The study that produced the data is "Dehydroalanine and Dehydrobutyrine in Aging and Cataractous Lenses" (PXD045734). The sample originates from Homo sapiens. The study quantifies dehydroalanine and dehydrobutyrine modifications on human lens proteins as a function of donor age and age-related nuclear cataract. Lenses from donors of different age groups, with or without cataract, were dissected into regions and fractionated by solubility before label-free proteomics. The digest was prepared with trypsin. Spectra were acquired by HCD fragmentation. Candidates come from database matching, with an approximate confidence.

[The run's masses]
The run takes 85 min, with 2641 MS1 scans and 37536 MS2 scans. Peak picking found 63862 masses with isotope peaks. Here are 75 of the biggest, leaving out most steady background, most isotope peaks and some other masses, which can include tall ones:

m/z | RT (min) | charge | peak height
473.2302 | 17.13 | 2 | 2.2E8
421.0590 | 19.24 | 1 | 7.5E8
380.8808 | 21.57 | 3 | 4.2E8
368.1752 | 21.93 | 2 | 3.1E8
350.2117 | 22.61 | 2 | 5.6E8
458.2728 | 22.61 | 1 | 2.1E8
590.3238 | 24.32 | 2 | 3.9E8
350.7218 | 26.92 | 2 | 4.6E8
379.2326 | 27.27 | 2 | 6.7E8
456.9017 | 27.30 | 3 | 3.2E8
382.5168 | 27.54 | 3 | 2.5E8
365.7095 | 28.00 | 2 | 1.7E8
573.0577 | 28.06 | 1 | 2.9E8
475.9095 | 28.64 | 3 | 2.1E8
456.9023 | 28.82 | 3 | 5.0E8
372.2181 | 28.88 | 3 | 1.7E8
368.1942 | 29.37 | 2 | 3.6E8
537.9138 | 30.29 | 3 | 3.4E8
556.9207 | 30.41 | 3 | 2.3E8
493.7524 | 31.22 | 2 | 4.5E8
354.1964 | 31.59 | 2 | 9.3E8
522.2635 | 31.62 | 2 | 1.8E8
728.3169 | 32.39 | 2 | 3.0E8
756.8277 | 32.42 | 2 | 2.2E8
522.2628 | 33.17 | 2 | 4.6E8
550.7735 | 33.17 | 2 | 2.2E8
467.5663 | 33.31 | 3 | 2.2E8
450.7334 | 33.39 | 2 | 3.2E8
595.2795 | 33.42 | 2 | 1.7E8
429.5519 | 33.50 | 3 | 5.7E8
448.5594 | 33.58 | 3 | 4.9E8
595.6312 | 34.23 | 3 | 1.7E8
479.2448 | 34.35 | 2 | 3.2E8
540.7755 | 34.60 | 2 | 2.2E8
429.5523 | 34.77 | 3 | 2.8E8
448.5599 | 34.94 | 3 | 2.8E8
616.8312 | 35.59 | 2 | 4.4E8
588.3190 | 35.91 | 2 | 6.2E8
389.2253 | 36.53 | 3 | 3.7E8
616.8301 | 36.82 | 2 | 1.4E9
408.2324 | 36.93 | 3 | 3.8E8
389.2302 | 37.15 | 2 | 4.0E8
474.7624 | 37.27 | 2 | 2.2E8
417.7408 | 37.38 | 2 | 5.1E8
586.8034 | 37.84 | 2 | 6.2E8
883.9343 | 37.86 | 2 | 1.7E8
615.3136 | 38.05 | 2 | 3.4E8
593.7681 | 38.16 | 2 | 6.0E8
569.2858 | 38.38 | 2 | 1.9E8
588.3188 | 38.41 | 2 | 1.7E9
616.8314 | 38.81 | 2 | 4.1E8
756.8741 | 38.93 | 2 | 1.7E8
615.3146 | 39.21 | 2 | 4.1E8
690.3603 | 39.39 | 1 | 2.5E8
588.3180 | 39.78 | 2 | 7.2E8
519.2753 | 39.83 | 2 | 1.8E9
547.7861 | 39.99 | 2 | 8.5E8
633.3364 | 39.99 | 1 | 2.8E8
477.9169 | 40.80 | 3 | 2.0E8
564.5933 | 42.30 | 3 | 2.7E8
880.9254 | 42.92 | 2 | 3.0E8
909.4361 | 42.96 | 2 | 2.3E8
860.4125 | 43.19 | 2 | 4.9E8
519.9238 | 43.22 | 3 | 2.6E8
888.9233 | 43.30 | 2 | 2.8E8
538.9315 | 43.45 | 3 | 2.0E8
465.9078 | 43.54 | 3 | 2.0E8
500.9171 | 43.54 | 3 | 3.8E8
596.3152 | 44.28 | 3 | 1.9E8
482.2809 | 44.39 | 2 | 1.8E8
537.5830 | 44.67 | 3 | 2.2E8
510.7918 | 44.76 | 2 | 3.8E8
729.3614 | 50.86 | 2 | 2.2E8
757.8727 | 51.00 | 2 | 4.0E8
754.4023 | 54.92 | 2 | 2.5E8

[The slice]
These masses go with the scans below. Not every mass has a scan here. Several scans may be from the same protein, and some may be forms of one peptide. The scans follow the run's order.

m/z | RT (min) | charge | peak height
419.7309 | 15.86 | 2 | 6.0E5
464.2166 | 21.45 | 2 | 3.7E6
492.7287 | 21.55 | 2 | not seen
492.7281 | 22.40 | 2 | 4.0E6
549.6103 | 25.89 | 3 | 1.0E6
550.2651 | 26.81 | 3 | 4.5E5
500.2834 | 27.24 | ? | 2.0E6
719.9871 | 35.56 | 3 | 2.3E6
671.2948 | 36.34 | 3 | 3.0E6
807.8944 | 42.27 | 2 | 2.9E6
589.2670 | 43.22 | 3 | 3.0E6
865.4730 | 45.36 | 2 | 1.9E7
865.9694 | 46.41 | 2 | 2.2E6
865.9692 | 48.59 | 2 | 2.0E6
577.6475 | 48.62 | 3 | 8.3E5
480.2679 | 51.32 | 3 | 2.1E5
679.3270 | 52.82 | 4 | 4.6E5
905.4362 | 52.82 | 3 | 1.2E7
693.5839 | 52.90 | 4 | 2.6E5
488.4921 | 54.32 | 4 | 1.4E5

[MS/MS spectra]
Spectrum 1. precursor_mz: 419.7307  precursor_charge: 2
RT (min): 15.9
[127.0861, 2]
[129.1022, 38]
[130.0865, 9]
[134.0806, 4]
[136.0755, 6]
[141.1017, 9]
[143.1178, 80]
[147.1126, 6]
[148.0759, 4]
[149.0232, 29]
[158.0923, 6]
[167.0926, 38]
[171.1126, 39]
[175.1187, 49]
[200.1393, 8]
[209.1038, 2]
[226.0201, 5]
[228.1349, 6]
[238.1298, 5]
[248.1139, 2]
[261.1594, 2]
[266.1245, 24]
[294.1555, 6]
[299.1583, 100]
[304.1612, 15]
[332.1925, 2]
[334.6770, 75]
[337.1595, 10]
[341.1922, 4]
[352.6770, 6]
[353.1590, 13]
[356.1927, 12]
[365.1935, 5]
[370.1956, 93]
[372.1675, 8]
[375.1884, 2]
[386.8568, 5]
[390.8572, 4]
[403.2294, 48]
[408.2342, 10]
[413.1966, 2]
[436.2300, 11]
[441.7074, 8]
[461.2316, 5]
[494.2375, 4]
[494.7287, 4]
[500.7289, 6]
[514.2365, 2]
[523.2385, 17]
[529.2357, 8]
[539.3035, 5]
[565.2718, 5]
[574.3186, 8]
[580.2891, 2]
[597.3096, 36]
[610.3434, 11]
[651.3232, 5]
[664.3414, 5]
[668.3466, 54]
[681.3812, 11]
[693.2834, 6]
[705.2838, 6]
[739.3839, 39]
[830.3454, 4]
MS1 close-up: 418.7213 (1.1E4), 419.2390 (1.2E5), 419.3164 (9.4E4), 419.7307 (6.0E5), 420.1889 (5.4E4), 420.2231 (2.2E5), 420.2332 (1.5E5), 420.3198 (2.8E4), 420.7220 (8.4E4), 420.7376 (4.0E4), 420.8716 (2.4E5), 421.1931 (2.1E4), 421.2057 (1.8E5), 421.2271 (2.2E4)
Rank 1: LGAH[Carbamidomethyl]LDR
Est. probability: 85%
Ions assigned:
175.1187 y1
403.2294 y3
597.3096 y4
299.1583 y4++
668.3466 y5
334.6770 y5++
171.1126 b2
436.2300 b4
664.3414 b6
158.0923 y1-NH3
580.2891 y4-NH3
651.3232 y5-NH3
143.1178 a2
408.2342 a4
238.1298 internal AH[Carbamidomethyl]-CO
266.1245 internal AH[Carbamidomethyl]
494.2375 internal AH[Carbamidomethyl]LD

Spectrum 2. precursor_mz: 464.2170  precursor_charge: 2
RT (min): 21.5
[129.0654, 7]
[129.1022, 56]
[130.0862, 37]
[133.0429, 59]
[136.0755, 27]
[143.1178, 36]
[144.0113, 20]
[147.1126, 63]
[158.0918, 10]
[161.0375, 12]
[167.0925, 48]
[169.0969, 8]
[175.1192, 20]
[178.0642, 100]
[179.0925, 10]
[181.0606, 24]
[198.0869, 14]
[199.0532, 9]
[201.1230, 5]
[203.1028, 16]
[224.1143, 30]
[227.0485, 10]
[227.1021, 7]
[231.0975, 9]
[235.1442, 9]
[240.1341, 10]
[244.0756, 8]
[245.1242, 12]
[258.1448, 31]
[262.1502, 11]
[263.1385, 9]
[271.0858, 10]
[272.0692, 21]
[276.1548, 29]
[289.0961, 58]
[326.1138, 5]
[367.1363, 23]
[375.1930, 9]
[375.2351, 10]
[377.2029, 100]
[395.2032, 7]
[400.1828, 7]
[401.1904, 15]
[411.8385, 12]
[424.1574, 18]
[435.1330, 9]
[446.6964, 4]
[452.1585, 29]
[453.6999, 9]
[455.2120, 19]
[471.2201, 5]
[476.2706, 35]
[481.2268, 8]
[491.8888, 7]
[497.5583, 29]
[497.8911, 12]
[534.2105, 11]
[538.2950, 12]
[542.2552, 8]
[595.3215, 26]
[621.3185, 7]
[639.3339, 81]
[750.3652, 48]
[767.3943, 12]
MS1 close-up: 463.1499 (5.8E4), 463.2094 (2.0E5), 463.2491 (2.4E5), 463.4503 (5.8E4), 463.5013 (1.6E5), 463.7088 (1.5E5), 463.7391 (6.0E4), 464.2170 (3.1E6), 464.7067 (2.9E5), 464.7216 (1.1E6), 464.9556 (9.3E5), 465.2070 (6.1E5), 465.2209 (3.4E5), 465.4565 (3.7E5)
Rank 1: C[Carbamidomethyl]QYVTEK
Est. probability: 99%
Ions assigned:
147.1126 y1
276.1548 y2
377.2029 y3
476.2706 y4
639.3339 y5
767.3943 y6
289.0961 b2
452.1585 b3
129.1022 y1-H2O
130.0862 y1-NH3
258.1448 y2-H2O
621.3185 y5-H2O
750.3652 y6-NH3
375.1930 y6-H2O++
271.0858 b2-H2O
272.0692 b2-NH3
435.1330 b3-NH3
133.0429 a1
455.2120 prec-H2O++
201.1230 internal VT
203.1028 internal TE-CO
231.0975 internal TE
235.1442 internal YV-CO
263.1385 internal YV
136.0755 imm(Y)

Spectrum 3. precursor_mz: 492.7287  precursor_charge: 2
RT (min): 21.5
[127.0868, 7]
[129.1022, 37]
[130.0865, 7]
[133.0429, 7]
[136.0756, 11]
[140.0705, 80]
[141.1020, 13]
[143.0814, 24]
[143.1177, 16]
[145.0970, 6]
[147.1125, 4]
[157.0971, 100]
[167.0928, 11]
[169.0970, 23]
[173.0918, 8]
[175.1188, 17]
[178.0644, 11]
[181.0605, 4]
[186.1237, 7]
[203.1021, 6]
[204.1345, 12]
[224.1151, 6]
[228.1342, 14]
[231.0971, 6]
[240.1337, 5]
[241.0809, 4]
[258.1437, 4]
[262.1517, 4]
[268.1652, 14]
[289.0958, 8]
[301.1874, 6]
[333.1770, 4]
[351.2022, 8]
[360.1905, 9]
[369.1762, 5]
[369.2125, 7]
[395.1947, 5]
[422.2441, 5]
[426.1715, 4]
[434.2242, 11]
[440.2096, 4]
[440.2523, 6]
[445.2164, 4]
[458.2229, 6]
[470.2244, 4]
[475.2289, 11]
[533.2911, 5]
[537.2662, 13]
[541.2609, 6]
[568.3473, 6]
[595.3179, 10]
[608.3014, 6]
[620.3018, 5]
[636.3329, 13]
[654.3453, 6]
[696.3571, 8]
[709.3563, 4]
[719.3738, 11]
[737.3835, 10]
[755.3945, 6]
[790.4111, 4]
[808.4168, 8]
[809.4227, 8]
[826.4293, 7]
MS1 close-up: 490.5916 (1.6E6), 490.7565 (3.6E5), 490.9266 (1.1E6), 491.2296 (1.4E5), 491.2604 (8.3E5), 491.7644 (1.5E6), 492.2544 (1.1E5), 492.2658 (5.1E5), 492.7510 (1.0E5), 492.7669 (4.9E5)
Rank 1: C[Carbamidomethyl]QYVTE[Carbamidomethyl]K
Est. probability: 35%
Ions assigned:
147.1125 y1
333.1770 y2
434.2242 y3
533.2911 y4
696.3571 y5
289.0958 b2
129.1022 y1-H2O
130.0865 y1-NH3
258.1437 y4-H2O++
133.0429 a1
136.0756 imm(Y)

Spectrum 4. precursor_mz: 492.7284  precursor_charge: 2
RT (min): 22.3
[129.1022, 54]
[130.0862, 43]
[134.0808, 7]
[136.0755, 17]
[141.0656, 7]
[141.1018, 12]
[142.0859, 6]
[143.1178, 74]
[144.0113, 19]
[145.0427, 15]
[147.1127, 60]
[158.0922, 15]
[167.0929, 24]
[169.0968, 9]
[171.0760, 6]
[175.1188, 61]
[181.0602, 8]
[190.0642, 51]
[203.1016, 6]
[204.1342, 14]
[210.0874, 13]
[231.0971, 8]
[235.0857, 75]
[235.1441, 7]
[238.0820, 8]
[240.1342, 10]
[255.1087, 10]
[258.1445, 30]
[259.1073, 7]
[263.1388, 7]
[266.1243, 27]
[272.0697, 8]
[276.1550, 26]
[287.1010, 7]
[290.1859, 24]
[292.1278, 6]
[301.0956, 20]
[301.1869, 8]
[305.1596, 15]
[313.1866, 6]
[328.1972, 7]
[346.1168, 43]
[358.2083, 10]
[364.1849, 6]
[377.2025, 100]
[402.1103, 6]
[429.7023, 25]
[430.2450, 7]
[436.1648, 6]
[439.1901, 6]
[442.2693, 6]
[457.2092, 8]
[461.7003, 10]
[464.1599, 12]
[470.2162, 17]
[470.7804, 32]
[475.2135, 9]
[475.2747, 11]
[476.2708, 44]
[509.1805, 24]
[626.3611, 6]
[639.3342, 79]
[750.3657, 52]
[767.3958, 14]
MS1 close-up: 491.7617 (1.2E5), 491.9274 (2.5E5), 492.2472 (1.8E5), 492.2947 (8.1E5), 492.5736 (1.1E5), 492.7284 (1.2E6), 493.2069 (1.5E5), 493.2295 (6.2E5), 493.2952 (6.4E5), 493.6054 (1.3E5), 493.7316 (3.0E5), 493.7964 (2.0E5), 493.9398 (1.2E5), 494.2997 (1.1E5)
Against scan 2, the neutral mass is about 57.02 Da heavier. The peaks in common include that scan's y1, y2, y3, y4, y5 and y6. Moved by the same mass: that scan's b2 to 346.1168, b3 to 509.1805.
Rank 1: [Carbamidomethyl]-C[Carbamidomethyl]QYVTEK
Est. probability: 90%
Ions assigned:
147.1127 y1
276.1550 y2
377.2025 y3
476.2708 y4
639.3342 y5
767.3958 y6
346.1168 b2
509.1805 b3
129.1022 y1-H2O
130.0862 y1-NH3
258.1445 y2-H2O
750.3657 y6-NH3
190.0642 a1
203.1016 internal TE-CO
231.0971 internal TE
235.1441 internal YV-CO
263.1388 internal YV
292.1278 internal QY
364.1849 internal YVT
136.0755 imm(Y)

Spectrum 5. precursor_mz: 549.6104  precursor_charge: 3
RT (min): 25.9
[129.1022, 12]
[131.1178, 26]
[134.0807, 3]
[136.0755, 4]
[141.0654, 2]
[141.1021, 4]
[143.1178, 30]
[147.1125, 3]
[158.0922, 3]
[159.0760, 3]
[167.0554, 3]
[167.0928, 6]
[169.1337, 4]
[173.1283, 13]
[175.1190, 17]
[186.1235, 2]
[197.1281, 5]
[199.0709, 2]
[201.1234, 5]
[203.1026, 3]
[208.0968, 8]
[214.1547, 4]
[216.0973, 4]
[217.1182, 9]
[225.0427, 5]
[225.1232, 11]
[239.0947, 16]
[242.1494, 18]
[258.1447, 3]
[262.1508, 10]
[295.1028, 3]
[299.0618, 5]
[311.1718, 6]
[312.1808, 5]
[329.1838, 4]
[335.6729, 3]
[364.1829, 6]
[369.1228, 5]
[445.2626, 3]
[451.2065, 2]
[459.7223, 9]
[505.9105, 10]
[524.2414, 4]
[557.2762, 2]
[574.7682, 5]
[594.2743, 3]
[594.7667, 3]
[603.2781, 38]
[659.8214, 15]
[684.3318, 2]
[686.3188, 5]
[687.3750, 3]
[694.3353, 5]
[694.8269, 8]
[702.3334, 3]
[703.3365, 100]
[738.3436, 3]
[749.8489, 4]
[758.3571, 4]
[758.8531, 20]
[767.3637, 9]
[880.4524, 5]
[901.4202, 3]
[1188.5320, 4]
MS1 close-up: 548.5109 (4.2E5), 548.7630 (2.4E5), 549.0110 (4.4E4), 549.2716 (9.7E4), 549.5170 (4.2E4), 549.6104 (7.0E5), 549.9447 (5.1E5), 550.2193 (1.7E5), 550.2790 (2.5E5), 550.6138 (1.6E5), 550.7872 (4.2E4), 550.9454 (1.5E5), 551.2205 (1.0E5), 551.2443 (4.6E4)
Rank 1: LQSIGTENTEENRR
Est. probability: 98%
Ions assigned:
175.1190 y1
445.2626 y3
459.7223 y7++
524.2414 y8++
574.7682 y9++
603.2781 y10++
659.8214 y11++
767.3637 y13++
242.1494 b2
329.1838 b3
158.0922 y1-NH3
557.2762 y4-NH3
686.3188 y5-NH3
901.4202 y7-NH3
451.2065 y7-NH3++
1188.5320 y10-NH3
594.2743 y10-H2O++
594.7667 y10-NH3++
694.3353 y12-H2O++
694.8269 y12-NH3++
758.3571 y13-H2O++
758.8531 y13-NH3++
225.1232 b2-NH3
311.1718 b3-H2O
214.1547 a2
141.0654 internal GT-H2O
159.0760 internal GT
173.1283 internal SI-CO
201.1234 internal SI
216.0973 internal QS
258.1447 internal SIG

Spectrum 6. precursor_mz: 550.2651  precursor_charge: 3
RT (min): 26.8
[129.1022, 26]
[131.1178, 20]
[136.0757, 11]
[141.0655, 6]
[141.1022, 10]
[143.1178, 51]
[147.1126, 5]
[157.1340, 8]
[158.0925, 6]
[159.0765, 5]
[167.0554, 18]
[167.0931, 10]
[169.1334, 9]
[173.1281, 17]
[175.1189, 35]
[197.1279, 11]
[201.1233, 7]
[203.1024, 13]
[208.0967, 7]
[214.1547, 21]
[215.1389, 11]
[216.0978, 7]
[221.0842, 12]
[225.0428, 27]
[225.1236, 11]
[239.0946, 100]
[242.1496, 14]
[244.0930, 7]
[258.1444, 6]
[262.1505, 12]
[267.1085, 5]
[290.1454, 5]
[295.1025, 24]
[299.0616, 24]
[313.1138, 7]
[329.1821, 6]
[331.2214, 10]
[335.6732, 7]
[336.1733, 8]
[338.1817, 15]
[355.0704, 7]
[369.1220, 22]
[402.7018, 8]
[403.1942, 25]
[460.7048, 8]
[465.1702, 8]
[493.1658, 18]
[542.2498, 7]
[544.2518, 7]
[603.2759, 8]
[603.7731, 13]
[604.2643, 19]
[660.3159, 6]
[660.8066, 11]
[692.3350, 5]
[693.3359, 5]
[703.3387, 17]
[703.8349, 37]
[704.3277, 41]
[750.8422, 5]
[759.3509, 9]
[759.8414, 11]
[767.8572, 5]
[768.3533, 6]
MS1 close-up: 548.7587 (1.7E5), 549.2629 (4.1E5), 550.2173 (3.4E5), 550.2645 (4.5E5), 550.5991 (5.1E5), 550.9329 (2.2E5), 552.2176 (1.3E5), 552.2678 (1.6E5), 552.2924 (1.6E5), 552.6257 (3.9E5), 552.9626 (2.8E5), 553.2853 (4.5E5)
Compared with scan 5, this peptide measures about 1.96 Da heavier. Recurring here: that scan's b2, b3 and y1. Shifted by that mass, divided by the ion's charge: that scan's y7++ to 460.7048, y10++ to 604.2643, y11++ to 660.8066, y13++ to 768.3533.
Rank 1: LQSIGTEN[Deamidated]TEEN[Deamidated]RR
Est. probability: 50%
Other candidates: LQSIGTEN[Deamidated]TEENRR with an M+1 precursor (15%); LQSIGTENTEEN[Deamidated]RR with an M+1 precursor (15%)
The extra dalton could be deamidation or an isotope peak.
Ions assigned, assuming the first:
175.1189 y1
331.2214 y2
704.3277 y5
403.1942 y6++
460.7048 y7++
604.2643 y10++
660.8066 y11++
768.3533 y13++
242.1496 b2
329.1821 b3
158.0925 y1-NH3
759.3509 y13-H2O++
759.8414 y13-NH3++
225.1236 b2-NH3
214.1547 a2
258.1444 internal SIG

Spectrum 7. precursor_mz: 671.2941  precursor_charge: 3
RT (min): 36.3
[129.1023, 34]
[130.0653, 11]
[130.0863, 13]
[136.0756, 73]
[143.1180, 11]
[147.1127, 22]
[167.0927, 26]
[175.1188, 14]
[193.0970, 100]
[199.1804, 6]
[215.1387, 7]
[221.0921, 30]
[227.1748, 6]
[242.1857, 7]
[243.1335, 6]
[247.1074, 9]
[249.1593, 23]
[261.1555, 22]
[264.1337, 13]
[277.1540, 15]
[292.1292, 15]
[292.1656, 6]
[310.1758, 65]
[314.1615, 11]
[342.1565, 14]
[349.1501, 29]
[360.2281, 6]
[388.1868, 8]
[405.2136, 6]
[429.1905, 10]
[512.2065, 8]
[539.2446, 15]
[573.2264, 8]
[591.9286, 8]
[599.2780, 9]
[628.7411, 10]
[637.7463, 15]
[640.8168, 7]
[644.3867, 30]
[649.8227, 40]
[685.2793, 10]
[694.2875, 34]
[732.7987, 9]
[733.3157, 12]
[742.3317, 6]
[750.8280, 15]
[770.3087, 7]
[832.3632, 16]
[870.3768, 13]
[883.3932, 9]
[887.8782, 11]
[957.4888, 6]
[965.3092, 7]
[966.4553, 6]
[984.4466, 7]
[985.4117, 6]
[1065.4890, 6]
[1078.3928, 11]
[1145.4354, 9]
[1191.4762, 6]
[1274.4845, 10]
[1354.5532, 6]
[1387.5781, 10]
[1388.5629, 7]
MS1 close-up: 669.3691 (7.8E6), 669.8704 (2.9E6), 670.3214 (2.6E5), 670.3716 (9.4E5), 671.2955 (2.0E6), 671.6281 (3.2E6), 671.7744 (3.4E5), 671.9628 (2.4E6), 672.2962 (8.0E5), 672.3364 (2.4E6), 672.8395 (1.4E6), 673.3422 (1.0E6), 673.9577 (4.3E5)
Rank 1: GYQYILEC[Carbamidomethyl]DHH[Carbamidomethyl]GGDYK
Est. probability: 65%
Ions assigned:
147.1127 y1
310.1758 y2
539.2446 y5
870.3768 y7
985.4117 y8
1145.4354 y9
573.2264 y9++
1274.4845 y10
637.7463 y10++
1387.5781 y11
694.2875 y11++
750.8280 y12++
832.3632 y13++
221.0921 b2
349.1501 b3
129.1023 y1-H2O
130.0863 y1-NH3
292.1656 y2-H2O
628.7411 y10-H2O++
685.2793 y11-H2O++
887.8782 y14-NH3++
193.0970 a2
199.1804 internal IL-CO
215.1387 internal LE-CO
227.1748 internal IL
243.1335 internal LE
249.1593 internal YI-CO
264.1337 internal YQ-CO
277.1540 internal YI
292.1292 internal YQ
405.2136 internal QYI
136.0756 imm(Y)

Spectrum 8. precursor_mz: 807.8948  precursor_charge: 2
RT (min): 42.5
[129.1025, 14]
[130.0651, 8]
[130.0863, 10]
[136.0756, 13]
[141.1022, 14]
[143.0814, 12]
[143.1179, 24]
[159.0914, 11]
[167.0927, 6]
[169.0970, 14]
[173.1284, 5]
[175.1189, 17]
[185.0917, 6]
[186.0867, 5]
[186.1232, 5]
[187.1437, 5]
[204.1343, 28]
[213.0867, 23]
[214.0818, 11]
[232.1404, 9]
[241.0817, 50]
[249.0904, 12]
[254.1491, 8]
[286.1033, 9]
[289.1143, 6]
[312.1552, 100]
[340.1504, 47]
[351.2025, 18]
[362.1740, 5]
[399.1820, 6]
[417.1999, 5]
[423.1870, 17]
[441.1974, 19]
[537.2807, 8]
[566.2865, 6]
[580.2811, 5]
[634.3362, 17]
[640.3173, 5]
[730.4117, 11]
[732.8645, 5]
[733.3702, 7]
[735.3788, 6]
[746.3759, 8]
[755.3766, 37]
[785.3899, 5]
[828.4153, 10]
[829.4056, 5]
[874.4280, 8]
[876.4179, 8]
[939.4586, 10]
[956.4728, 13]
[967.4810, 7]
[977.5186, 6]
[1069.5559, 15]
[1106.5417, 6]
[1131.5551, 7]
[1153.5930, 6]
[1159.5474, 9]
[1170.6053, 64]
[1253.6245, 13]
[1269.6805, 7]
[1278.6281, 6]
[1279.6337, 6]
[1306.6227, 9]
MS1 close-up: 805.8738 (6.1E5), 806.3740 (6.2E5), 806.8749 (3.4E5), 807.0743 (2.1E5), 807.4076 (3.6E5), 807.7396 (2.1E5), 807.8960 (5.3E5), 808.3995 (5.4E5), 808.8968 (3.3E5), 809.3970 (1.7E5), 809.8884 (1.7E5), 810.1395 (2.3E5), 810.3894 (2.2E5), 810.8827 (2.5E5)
Rank 1: M[Oxidation]TIFEK[Glutaryl]ENFIGR
Est. probability: 40%
Ions assigned:
175.1189 y1
232.1404 y2
735.3788 y6
1106.5417 y8
1253.6245 y9
249.0904 b2
362.1740 b3
185.0917 b2-CH4SO

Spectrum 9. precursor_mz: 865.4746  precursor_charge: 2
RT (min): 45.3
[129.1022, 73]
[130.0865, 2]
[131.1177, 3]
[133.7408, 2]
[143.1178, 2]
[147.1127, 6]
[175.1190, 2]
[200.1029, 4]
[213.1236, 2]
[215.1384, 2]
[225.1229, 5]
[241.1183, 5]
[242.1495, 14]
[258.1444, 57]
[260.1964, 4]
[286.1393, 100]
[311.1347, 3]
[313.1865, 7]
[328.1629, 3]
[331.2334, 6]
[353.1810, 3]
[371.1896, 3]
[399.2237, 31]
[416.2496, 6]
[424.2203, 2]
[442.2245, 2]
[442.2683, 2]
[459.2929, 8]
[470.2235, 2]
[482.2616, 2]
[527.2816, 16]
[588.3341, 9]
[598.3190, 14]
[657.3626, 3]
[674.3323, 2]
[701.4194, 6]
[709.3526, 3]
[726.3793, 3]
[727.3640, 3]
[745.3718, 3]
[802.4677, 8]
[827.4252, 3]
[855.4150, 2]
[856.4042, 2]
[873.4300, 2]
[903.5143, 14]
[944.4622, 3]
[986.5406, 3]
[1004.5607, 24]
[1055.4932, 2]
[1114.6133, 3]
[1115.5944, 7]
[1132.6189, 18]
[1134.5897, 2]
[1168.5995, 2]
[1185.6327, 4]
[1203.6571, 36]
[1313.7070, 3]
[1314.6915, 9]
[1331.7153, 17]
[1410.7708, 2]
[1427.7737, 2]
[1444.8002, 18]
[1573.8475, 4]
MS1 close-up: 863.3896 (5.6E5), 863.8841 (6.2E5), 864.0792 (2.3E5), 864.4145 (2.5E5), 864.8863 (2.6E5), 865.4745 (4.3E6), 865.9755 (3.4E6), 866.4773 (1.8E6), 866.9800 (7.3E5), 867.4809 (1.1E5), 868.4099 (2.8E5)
Rank 1: VEGLQAQALYPWRAK
Est. probability: 75%
Other candidates: VGELQAQALYPWRAK (15%)
These differ by one swap of neighbours.
Ions assigned, assuming the first:
147.1127 y1
1004.5607 y8
1132.6189 y9
1203.6571 y10
1331.7153 y11
1444.8002 y12
286.1393 b3
399.2237 b4
527.2816 b5
598.3190 b6
726.3793 b7
129.1022 y1-H2O
130.0865 y1-NH3
1115.5944 y9-NH3
1314.6915 y11-NH3
1427.7737 y12-NH3
709.3526 b7-NH3
258.1444 a3
200.1029 internal QA
242.1495 internal LQ
313.1865 internal LQA
328.1629 internal QAQ

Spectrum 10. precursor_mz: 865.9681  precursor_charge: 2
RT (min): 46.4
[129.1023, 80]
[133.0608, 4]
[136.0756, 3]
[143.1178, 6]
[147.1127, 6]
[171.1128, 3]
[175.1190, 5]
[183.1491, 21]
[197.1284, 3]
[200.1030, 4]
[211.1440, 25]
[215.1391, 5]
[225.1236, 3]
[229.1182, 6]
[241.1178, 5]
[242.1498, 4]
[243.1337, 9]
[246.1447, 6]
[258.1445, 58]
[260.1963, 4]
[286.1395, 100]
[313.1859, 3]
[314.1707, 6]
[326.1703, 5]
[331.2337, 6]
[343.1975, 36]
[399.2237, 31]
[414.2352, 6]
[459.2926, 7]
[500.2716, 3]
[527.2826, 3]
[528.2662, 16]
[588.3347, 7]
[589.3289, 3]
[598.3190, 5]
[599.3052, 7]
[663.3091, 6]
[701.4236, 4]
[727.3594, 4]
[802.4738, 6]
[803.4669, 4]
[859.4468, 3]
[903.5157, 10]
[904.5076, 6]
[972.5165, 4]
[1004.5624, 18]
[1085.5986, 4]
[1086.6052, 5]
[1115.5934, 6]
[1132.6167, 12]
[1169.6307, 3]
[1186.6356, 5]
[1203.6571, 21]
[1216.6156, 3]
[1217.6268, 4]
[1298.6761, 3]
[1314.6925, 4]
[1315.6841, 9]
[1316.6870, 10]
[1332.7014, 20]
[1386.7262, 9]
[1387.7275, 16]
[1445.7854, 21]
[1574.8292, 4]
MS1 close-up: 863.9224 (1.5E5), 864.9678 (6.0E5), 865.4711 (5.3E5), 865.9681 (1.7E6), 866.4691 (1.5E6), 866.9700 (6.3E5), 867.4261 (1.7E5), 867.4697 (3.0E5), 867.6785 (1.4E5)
Rank 1: VEGLQ[Deamidated]AQALYPWRAK
Est. probability: 99%
Ions assigned:
147.1127 y1
1004.5624 y8
1132.6167 y9
1203.6571 y10
1332.7014 y11
1445.7854 y12
229.1182 b2
286.1395 b3
399.2237 b4
528.2662 b5
599.3052 b6
727.3594 b7
129.1023 y1-H2O
1115.5934 y9-NH3
1186.6356 y10-NH3
1315.6841 y11-NH3
258.1445 a3
500.2716 a5
143.1178 internal GL-CO
171.1128 internal GL
200.1030 internal AQ
215.1391 internal LQ[Deamidated]-CO
243.1337 internal LQ[Deamidated]
313.1859 internal QAL
314.1707 internal LQ[Deamidated]A
136.0756 imm(Y)
1316.6870 y11-NH3 13C

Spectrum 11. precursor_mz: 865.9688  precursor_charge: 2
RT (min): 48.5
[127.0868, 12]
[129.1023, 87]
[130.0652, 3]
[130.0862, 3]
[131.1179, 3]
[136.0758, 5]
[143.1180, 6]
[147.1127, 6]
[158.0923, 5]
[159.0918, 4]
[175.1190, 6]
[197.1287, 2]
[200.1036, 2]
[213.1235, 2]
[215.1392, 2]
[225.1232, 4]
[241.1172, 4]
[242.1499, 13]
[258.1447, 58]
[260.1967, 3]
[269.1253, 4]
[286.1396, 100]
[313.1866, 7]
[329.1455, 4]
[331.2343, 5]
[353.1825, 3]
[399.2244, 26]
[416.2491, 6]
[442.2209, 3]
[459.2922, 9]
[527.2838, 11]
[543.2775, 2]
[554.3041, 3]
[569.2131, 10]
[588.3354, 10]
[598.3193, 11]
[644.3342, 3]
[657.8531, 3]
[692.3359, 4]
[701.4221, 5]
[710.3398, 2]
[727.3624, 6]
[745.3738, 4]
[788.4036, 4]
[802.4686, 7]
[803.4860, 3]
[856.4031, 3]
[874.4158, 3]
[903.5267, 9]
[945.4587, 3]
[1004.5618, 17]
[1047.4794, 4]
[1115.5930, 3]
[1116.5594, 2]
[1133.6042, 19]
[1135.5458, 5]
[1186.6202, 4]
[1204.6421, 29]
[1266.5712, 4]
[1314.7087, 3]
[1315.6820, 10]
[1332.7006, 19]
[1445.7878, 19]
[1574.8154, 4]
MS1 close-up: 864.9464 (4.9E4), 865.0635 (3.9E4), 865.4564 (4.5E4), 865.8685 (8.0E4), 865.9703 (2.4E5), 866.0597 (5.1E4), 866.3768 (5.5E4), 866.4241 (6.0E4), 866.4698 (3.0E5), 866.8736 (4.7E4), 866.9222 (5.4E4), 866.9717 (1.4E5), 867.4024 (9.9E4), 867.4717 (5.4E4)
The same precursor as scan 10, but 2 min later. A modification may sit on another residue here, which would move the fragments between the two sites. Shared peaks include that scan's b3, b4, b7, y1, y8, y11 and y12.
Rank 1: VEGLQAQ[Deamidated]ALYPWRAK
Est. probability: 85%
Ions assigned:
147.1127 y1
1004.5618 y8
1133.6042 y9
1204.6421 y10
1332.7006 y11
1445.7878 y12
286.1396 b3
399.2244 b4
527.2838 b5
598.3193 b6
727.3624 b7
129.1023 y1-H2O
130.0862 y1-NH3
1315.6820 y11-NH3
710.3398 b7-NH3
258.1447 a3
200.1036 internal QA
242.1499 internal LQ
313.1866 internal LQA
329.1455 internal QAQ[Deamidated]
136.0758 imm(Y)
159.0918 imm(W)

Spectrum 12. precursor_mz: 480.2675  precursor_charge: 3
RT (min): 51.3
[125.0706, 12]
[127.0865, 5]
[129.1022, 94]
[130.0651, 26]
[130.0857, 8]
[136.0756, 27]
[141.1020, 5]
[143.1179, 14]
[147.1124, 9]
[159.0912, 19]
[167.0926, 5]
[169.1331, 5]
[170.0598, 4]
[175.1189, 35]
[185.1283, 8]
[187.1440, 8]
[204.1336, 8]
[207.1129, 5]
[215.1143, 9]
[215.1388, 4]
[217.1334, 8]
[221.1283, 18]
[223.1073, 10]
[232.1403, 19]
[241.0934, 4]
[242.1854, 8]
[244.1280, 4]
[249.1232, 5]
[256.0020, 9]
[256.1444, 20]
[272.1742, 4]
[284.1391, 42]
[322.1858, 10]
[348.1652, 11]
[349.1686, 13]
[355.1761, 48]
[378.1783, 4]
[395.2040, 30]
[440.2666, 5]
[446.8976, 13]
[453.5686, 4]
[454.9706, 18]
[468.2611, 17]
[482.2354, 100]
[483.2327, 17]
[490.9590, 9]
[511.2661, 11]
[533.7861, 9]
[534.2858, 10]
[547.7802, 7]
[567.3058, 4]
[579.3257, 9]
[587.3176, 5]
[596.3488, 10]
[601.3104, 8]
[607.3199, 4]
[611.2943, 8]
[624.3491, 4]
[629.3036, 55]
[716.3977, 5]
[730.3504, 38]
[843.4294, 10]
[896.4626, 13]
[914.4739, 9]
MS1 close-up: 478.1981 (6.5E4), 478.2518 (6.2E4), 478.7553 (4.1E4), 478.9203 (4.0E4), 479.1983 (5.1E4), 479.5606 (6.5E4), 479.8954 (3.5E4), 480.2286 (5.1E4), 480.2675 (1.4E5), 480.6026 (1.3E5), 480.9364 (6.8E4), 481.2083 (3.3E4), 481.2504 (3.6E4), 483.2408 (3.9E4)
Rank 1: LKPWALTFSYGR
Est. probability: 98%
Ions assigned:
175.1189 y1
232.1403 y2
395.2040 y3
482.2354 y4
629.3036 y5
730.3504 y6
843.4294 y7
914.4739 y8
242.1854 b2
596.3488 b5
215.1143 y2-NH3
378.1783 y3-NH3
611.2943 y5-H2O
896.4626 y8-H2O
579.3257 b5-NH3
185.1283 internal AL
187.1440 internal LT-CO
215.1388 internal LT
221.1283 internal TF-CO
249.1232 internal TF
256.1444 internal PW-CO
284.1391 internal PW
355.1761 internal PWA
468.2611 internal PWAL
136.0756 imm(Y)
159.0912 imm(W)

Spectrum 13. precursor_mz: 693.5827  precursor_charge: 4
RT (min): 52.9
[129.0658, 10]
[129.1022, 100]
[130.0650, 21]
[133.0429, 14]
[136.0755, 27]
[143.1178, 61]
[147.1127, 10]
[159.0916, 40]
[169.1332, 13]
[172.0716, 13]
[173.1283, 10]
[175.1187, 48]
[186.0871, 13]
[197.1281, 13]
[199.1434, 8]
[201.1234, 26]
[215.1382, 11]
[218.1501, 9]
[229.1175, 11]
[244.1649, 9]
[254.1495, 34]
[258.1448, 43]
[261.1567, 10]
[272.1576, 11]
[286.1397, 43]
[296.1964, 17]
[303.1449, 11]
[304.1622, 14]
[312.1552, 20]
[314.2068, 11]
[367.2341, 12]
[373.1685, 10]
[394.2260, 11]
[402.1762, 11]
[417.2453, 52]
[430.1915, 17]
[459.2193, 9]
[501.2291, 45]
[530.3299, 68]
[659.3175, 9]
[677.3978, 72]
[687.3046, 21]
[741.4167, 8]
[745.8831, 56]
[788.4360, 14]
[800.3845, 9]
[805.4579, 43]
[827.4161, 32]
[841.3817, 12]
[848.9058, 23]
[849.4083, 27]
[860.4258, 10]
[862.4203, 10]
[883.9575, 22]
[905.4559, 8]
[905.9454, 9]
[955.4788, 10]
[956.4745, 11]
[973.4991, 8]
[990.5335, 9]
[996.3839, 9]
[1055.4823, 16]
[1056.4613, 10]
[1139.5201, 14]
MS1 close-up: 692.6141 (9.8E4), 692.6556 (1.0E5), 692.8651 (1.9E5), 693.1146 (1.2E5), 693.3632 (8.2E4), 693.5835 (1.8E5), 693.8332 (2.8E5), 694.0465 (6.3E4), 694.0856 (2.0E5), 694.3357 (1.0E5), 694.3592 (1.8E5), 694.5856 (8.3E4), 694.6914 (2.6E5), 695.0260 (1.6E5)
Rank 1: [Carbamidomethyl]-VESGAWIGYEHTSFC[Carbamidomethyl]GQQFILER
Est. probability: 70%
Ions assigned:
175.1187 y1
304.1622 y2
417.2453 y3
530.3299 y4
677.3978 y5
805.4579 y6
990.5335 y8
286.1397 b2
373.1685 b3
430.1915 b4
501.2291 b5
687.3046 b6
800.3845 b7
788.4360 y6-NH3
394.2260 y6-H2O++
973.4991 y8-NH3
129.1022 a1
258.1448 a2
659.3175 a6
129.0658 internal GA
186.0871 internal GQ
402.1762 internal SGAW
133.0429 imm(C(cam))
136.0755 imm(Y)
159.0916 imm(W)

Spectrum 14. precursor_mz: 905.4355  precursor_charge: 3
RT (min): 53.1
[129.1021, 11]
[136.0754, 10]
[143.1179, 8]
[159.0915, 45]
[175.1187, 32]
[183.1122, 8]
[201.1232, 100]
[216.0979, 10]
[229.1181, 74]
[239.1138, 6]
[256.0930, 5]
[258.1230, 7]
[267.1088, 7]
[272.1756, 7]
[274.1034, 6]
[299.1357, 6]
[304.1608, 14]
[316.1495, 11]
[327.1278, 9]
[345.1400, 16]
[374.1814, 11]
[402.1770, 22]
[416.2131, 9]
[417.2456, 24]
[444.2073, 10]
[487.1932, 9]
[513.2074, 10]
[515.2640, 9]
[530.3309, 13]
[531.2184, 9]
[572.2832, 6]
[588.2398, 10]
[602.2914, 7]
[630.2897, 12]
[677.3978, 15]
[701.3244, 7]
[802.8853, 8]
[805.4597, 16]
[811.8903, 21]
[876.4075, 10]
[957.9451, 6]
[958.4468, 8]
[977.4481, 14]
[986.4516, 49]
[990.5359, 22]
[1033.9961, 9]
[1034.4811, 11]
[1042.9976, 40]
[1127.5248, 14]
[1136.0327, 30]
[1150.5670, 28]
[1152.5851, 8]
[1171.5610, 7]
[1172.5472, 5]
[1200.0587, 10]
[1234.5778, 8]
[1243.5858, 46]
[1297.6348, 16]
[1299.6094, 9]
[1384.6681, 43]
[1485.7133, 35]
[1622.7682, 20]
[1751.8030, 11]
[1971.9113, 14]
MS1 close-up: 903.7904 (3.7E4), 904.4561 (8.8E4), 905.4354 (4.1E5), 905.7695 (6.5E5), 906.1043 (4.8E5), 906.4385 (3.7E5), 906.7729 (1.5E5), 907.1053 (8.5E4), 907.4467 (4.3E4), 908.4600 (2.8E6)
Rank 1: VESGAWIGYEHTSFC[Carbamidomethyl]GQQFILER
Est. probability: 99%
Ions assigned:
175.1187 y1
304.1608 y2
417.2456 y3
530.3309 y4
677.3978 y5
805.4597 y6
990.5359 y8
1150.5670 y9
1297.6348 y10
1384.6681 y11
1485.7133 y12
1622.7682 y13
811.8903 y13++
1751.8030 y14
876.4075 y14++
957.9451 y15++
1971.9113 y16
986.4516 y16++
1042.9976 y17++
1136.0327 y18++
1171.5610 y19++
1200.0587 y20++
1243.5858 y21++
229.1181 b2
316.1495 b3
444.2073 b5
630.2897 b6
802.8853 y13-H2O++
977.4481 y16-H2O++
1033.9961 y17-H2O++
1034.4811 y17-NH3++
1127.5248 y18-NH3++
1234.5778 y21-H2O++
201.1232 a2
416.2131 a5
602.2914 a6
216.0979 internal SGA
239.1138 internal HT
256.0930 internal ESG-H2O
258.1230 internal AW
267.1088 internal EH
274.1034 internal ESG
345.1400 internal ESGA
402.1770 internal SGAW
487.1932 internal GYEH
531.2184 internal YEHT
136.0754 imm(Y)
159.0915 imm(W)
958.4468 y15++ 13C

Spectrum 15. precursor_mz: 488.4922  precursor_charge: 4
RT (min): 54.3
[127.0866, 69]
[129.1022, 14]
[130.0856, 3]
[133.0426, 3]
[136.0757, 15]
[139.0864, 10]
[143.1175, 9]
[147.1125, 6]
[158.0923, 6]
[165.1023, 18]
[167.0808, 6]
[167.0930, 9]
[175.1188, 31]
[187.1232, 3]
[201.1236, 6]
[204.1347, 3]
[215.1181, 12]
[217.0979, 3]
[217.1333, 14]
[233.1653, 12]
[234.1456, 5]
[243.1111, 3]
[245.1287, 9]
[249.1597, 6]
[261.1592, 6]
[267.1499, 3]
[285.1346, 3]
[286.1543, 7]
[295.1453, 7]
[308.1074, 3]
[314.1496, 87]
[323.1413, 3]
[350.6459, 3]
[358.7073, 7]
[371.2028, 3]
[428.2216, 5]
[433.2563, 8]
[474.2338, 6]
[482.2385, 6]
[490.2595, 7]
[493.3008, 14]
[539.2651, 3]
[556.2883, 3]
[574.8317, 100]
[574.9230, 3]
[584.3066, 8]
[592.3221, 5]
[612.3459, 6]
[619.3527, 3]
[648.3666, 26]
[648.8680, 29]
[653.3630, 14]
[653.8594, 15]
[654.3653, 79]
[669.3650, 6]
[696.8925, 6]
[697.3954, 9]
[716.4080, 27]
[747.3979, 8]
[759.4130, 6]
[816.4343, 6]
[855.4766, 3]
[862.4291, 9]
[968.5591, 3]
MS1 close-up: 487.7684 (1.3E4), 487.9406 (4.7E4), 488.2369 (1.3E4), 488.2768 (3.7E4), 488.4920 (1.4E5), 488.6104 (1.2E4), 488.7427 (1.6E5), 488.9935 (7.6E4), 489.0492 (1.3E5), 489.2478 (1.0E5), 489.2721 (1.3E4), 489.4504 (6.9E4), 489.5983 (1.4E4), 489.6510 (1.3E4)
Rank 1: FC[Carbamidomethyl]ADHPFLFFIQH[Carbamidomethyl]SK
Est. probability: 20%
Other candidates: [Carbamidomethyl]-FC[Carbamidomethyl]ADHPFLFFIQHSK (10%); FC[Carbamidomethyl]ADH[Carbamidomethyl]PFLFFIQHSK (5%)
Same sequence; the site is what is uncertain.
Ions assigned, assuming the first:
147.1125 y1
234.1456 y2
428.2216 y3
556.2883 y4
669.3650 y5
816.4343 y6
308.1074 b2
129.1022 y1-H2O
130.0856 y1-NH3
539.2651 y4-NH3
133.0426 imm(C(cam))

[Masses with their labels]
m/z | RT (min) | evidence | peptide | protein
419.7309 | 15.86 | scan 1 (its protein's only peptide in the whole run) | LGAH[Carbamidomethyl]LDR | TMEM74 (or a close relative) (rests on one peptide)
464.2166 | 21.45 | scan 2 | C[Carbamidomethyl]QYVTEK | ALDOA (or a close relative)
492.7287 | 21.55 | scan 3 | C[Carbamidomethyl]QYVTE[Carbamidomethyl]K (only a guess) | ALDOA (or a close relative), if the peptide is right
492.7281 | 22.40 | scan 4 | [Carbamidomethyl]-C[Carbamidomethyl]QYVTEK | ALDOA (or a close relative)
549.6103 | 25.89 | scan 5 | LQSIGTENTEENRR | ALDOA
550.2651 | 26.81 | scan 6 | LQSIGTEN[Deamidated]TEEN[Deamidated]RR (uncertain) | ALDOA, if the peptide is right
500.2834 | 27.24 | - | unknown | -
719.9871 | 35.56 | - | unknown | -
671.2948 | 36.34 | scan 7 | GYQYILEC[Carbamidomethyl]DHH[Carbamidomethyl]GGDYK (uncertain) | CRYBA1, if the peptide is right
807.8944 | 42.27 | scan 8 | M[Oxidation]TIFEK[Glutaryl]ENFIGR (only a guess) | CRYBA1, if the peptide is right
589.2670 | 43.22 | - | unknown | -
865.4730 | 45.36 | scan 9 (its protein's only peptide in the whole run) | VEGLQAQALYPWRAK (uncertain) | ITSN1, if the peptide is right (rests on one peptide)
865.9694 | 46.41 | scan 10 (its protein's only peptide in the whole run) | VEGLQ[Deamidated]AQALYPWRAK | ITSN1 (rests on one peptide)
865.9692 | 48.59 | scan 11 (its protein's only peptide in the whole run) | VEGLQAQ[Deamidated]ALYPWRAK | ITSN1 (rests on one peptide)
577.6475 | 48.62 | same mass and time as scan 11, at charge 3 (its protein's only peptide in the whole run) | VEGLQAQ[Deamidated]ALYPWRAK | ITSN1 (rests on one peptide)
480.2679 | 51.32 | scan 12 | LKPWALTFSYGR | ALDOA
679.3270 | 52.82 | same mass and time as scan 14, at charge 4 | VESGAWIGYEHTSFC[Carbamidomethyl]GQQFILER | CRYBA1
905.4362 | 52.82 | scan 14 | VESGAWIGYEHTSFC[Carbamidomethyl]GQQFILER | CRYBA1
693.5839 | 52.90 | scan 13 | [Carbamidomethyl]-VESGAWIGYEHTSFC[Carbamidomethyl]GQQFILER (uncertain) | CRYBA1, if the peptide is right
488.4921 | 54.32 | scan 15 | FC[Carbamidomethyl]ADHPFLFFIQH[Carbamidomethyl]SK (only a guess) | SERPINB6, if the peptide is right

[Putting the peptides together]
- Scans 2, 4, 5 and 12: 3 peptides of Fructose-bisphosphate aldolase A (ALDOA, P04075). These scans cover residues 44-57, 202-208 and 293-304 of its 364 residues. 1 of the peptides could also come from a close relative. Scans 3 and 6 may belong here too.